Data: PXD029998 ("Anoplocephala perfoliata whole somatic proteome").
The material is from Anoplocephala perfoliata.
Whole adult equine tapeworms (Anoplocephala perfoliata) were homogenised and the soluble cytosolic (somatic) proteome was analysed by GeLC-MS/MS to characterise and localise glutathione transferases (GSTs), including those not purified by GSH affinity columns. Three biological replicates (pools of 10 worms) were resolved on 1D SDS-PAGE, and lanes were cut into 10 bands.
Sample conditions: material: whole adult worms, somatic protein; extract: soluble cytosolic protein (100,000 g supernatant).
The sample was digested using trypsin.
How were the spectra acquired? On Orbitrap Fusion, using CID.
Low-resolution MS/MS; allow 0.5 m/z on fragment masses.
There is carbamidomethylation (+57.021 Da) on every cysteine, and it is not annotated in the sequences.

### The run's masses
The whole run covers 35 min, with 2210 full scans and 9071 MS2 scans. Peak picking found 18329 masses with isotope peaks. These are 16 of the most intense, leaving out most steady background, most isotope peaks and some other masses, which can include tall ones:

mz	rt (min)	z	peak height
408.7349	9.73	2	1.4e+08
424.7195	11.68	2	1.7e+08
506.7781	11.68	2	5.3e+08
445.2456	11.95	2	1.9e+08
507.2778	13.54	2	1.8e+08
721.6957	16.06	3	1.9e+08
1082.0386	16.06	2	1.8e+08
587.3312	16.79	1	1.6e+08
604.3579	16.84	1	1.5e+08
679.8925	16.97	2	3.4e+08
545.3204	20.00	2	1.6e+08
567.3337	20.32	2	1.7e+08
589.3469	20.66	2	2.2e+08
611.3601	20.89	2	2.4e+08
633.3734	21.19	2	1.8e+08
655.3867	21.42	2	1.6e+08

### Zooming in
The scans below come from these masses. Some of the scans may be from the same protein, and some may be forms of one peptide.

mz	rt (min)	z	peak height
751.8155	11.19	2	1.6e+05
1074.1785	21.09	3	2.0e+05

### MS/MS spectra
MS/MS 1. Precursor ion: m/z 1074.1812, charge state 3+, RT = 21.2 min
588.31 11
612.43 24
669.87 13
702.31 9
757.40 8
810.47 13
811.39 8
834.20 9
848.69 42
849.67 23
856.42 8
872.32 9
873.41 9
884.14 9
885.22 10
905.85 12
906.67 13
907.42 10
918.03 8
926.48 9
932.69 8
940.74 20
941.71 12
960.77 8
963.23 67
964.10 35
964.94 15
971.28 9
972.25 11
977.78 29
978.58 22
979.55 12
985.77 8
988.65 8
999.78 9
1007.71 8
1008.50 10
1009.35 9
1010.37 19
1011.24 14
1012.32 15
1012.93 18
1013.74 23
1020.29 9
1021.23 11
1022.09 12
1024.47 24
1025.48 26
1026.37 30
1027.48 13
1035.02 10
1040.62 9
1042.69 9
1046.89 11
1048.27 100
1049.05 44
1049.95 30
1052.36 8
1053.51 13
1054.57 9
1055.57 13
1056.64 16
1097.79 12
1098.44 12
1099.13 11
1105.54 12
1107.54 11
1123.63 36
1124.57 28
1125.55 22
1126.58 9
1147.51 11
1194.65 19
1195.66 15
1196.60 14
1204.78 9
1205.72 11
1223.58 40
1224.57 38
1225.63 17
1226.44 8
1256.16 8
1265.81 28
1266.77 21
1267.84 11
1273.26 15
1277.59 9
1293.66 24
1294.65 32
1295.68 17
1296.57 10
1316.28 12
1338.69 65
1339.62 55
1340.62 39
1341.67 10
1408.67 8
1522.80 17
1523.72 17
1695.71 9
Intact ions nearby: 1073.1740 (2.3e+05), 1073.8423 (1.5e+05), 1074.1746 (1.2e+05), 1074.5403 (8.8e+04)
Labelled peaks: no ion series assigned
Sequence: no confident match

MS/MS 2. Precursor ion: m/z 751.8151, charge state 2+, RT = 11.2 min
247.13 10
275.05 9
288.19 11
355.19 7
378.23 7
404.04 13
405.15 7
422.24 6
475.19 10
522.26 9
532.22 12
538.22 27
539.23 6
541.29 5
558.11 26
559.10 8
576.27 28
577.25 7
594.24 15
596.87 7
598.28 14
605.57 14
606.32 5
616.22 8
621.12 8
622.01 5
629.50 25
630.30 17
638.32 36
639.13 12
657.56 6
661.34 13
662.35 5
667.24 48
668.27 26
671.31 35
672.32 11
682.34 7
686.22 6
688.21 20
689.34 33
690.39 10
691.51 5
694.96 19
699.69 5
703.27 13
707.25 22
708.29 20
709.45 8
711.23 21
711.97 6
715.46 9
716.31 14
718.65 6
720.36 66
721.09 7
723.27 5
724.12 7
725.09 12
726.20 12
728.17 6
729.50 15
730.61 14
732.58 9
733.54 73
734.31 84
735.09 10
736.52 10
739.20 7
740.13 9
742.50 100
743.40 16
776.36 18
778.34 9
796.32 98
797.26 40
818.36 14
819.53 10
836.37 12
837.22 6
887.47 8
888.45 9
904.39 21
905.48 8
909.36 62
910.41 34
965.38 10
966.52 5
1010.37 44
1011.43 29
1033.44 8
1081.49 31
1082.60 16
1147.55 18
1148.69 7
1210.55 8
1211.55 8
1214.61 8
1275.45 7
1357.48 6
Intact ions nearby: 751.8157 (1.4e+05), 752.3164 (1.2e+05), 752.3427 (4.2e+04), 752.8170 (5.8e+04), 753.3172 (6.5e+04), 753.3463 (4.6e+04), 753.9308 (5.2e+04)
Labelled peaks: 742.50 -> p-H2O^2; 796.32 -> y6; 909.36 -> y7; 667.24 -> y5; 1010.37 -> y8; 797.26 -> y6 isotope; 910.41 -> y7 isotope; 689.34 -> b6-H2O; 1081.49 -> y9; 1011.43 -> y8 isotope; 576.27 -> b5-H2O; 538.22 -> y4; 668.27 -> y5 isotope; 707.25 -> b6; 1082.60 -> y9 isotope; 594.24 -> b5; 818.36 -> b7-H2O; 404.04 -> b3-H2O; 836.37 -> b7; 690.39 -> b6-H2O isotope; 965.38 -> b8; 475.19 -> b4-H2O; 275.05 -> b2-H2O; 1210.55 -> y10; 1211.55 -> y10 isotope; 378.23 -> y3; 422.24 -> b3; 539.23 -> y4 isotope; 837.22 -> b7 isotope; 541.29 -> y9^2; 966.52 -> b8 isotope
Sequence: EYEATLEECCAK
Probability correct: 99%

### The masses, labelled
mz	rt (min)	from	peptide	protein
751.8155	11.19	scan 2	EYEATLEECCAK	ALB of Bos taurus, a contaminant
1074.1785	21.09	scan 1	unlabelled	-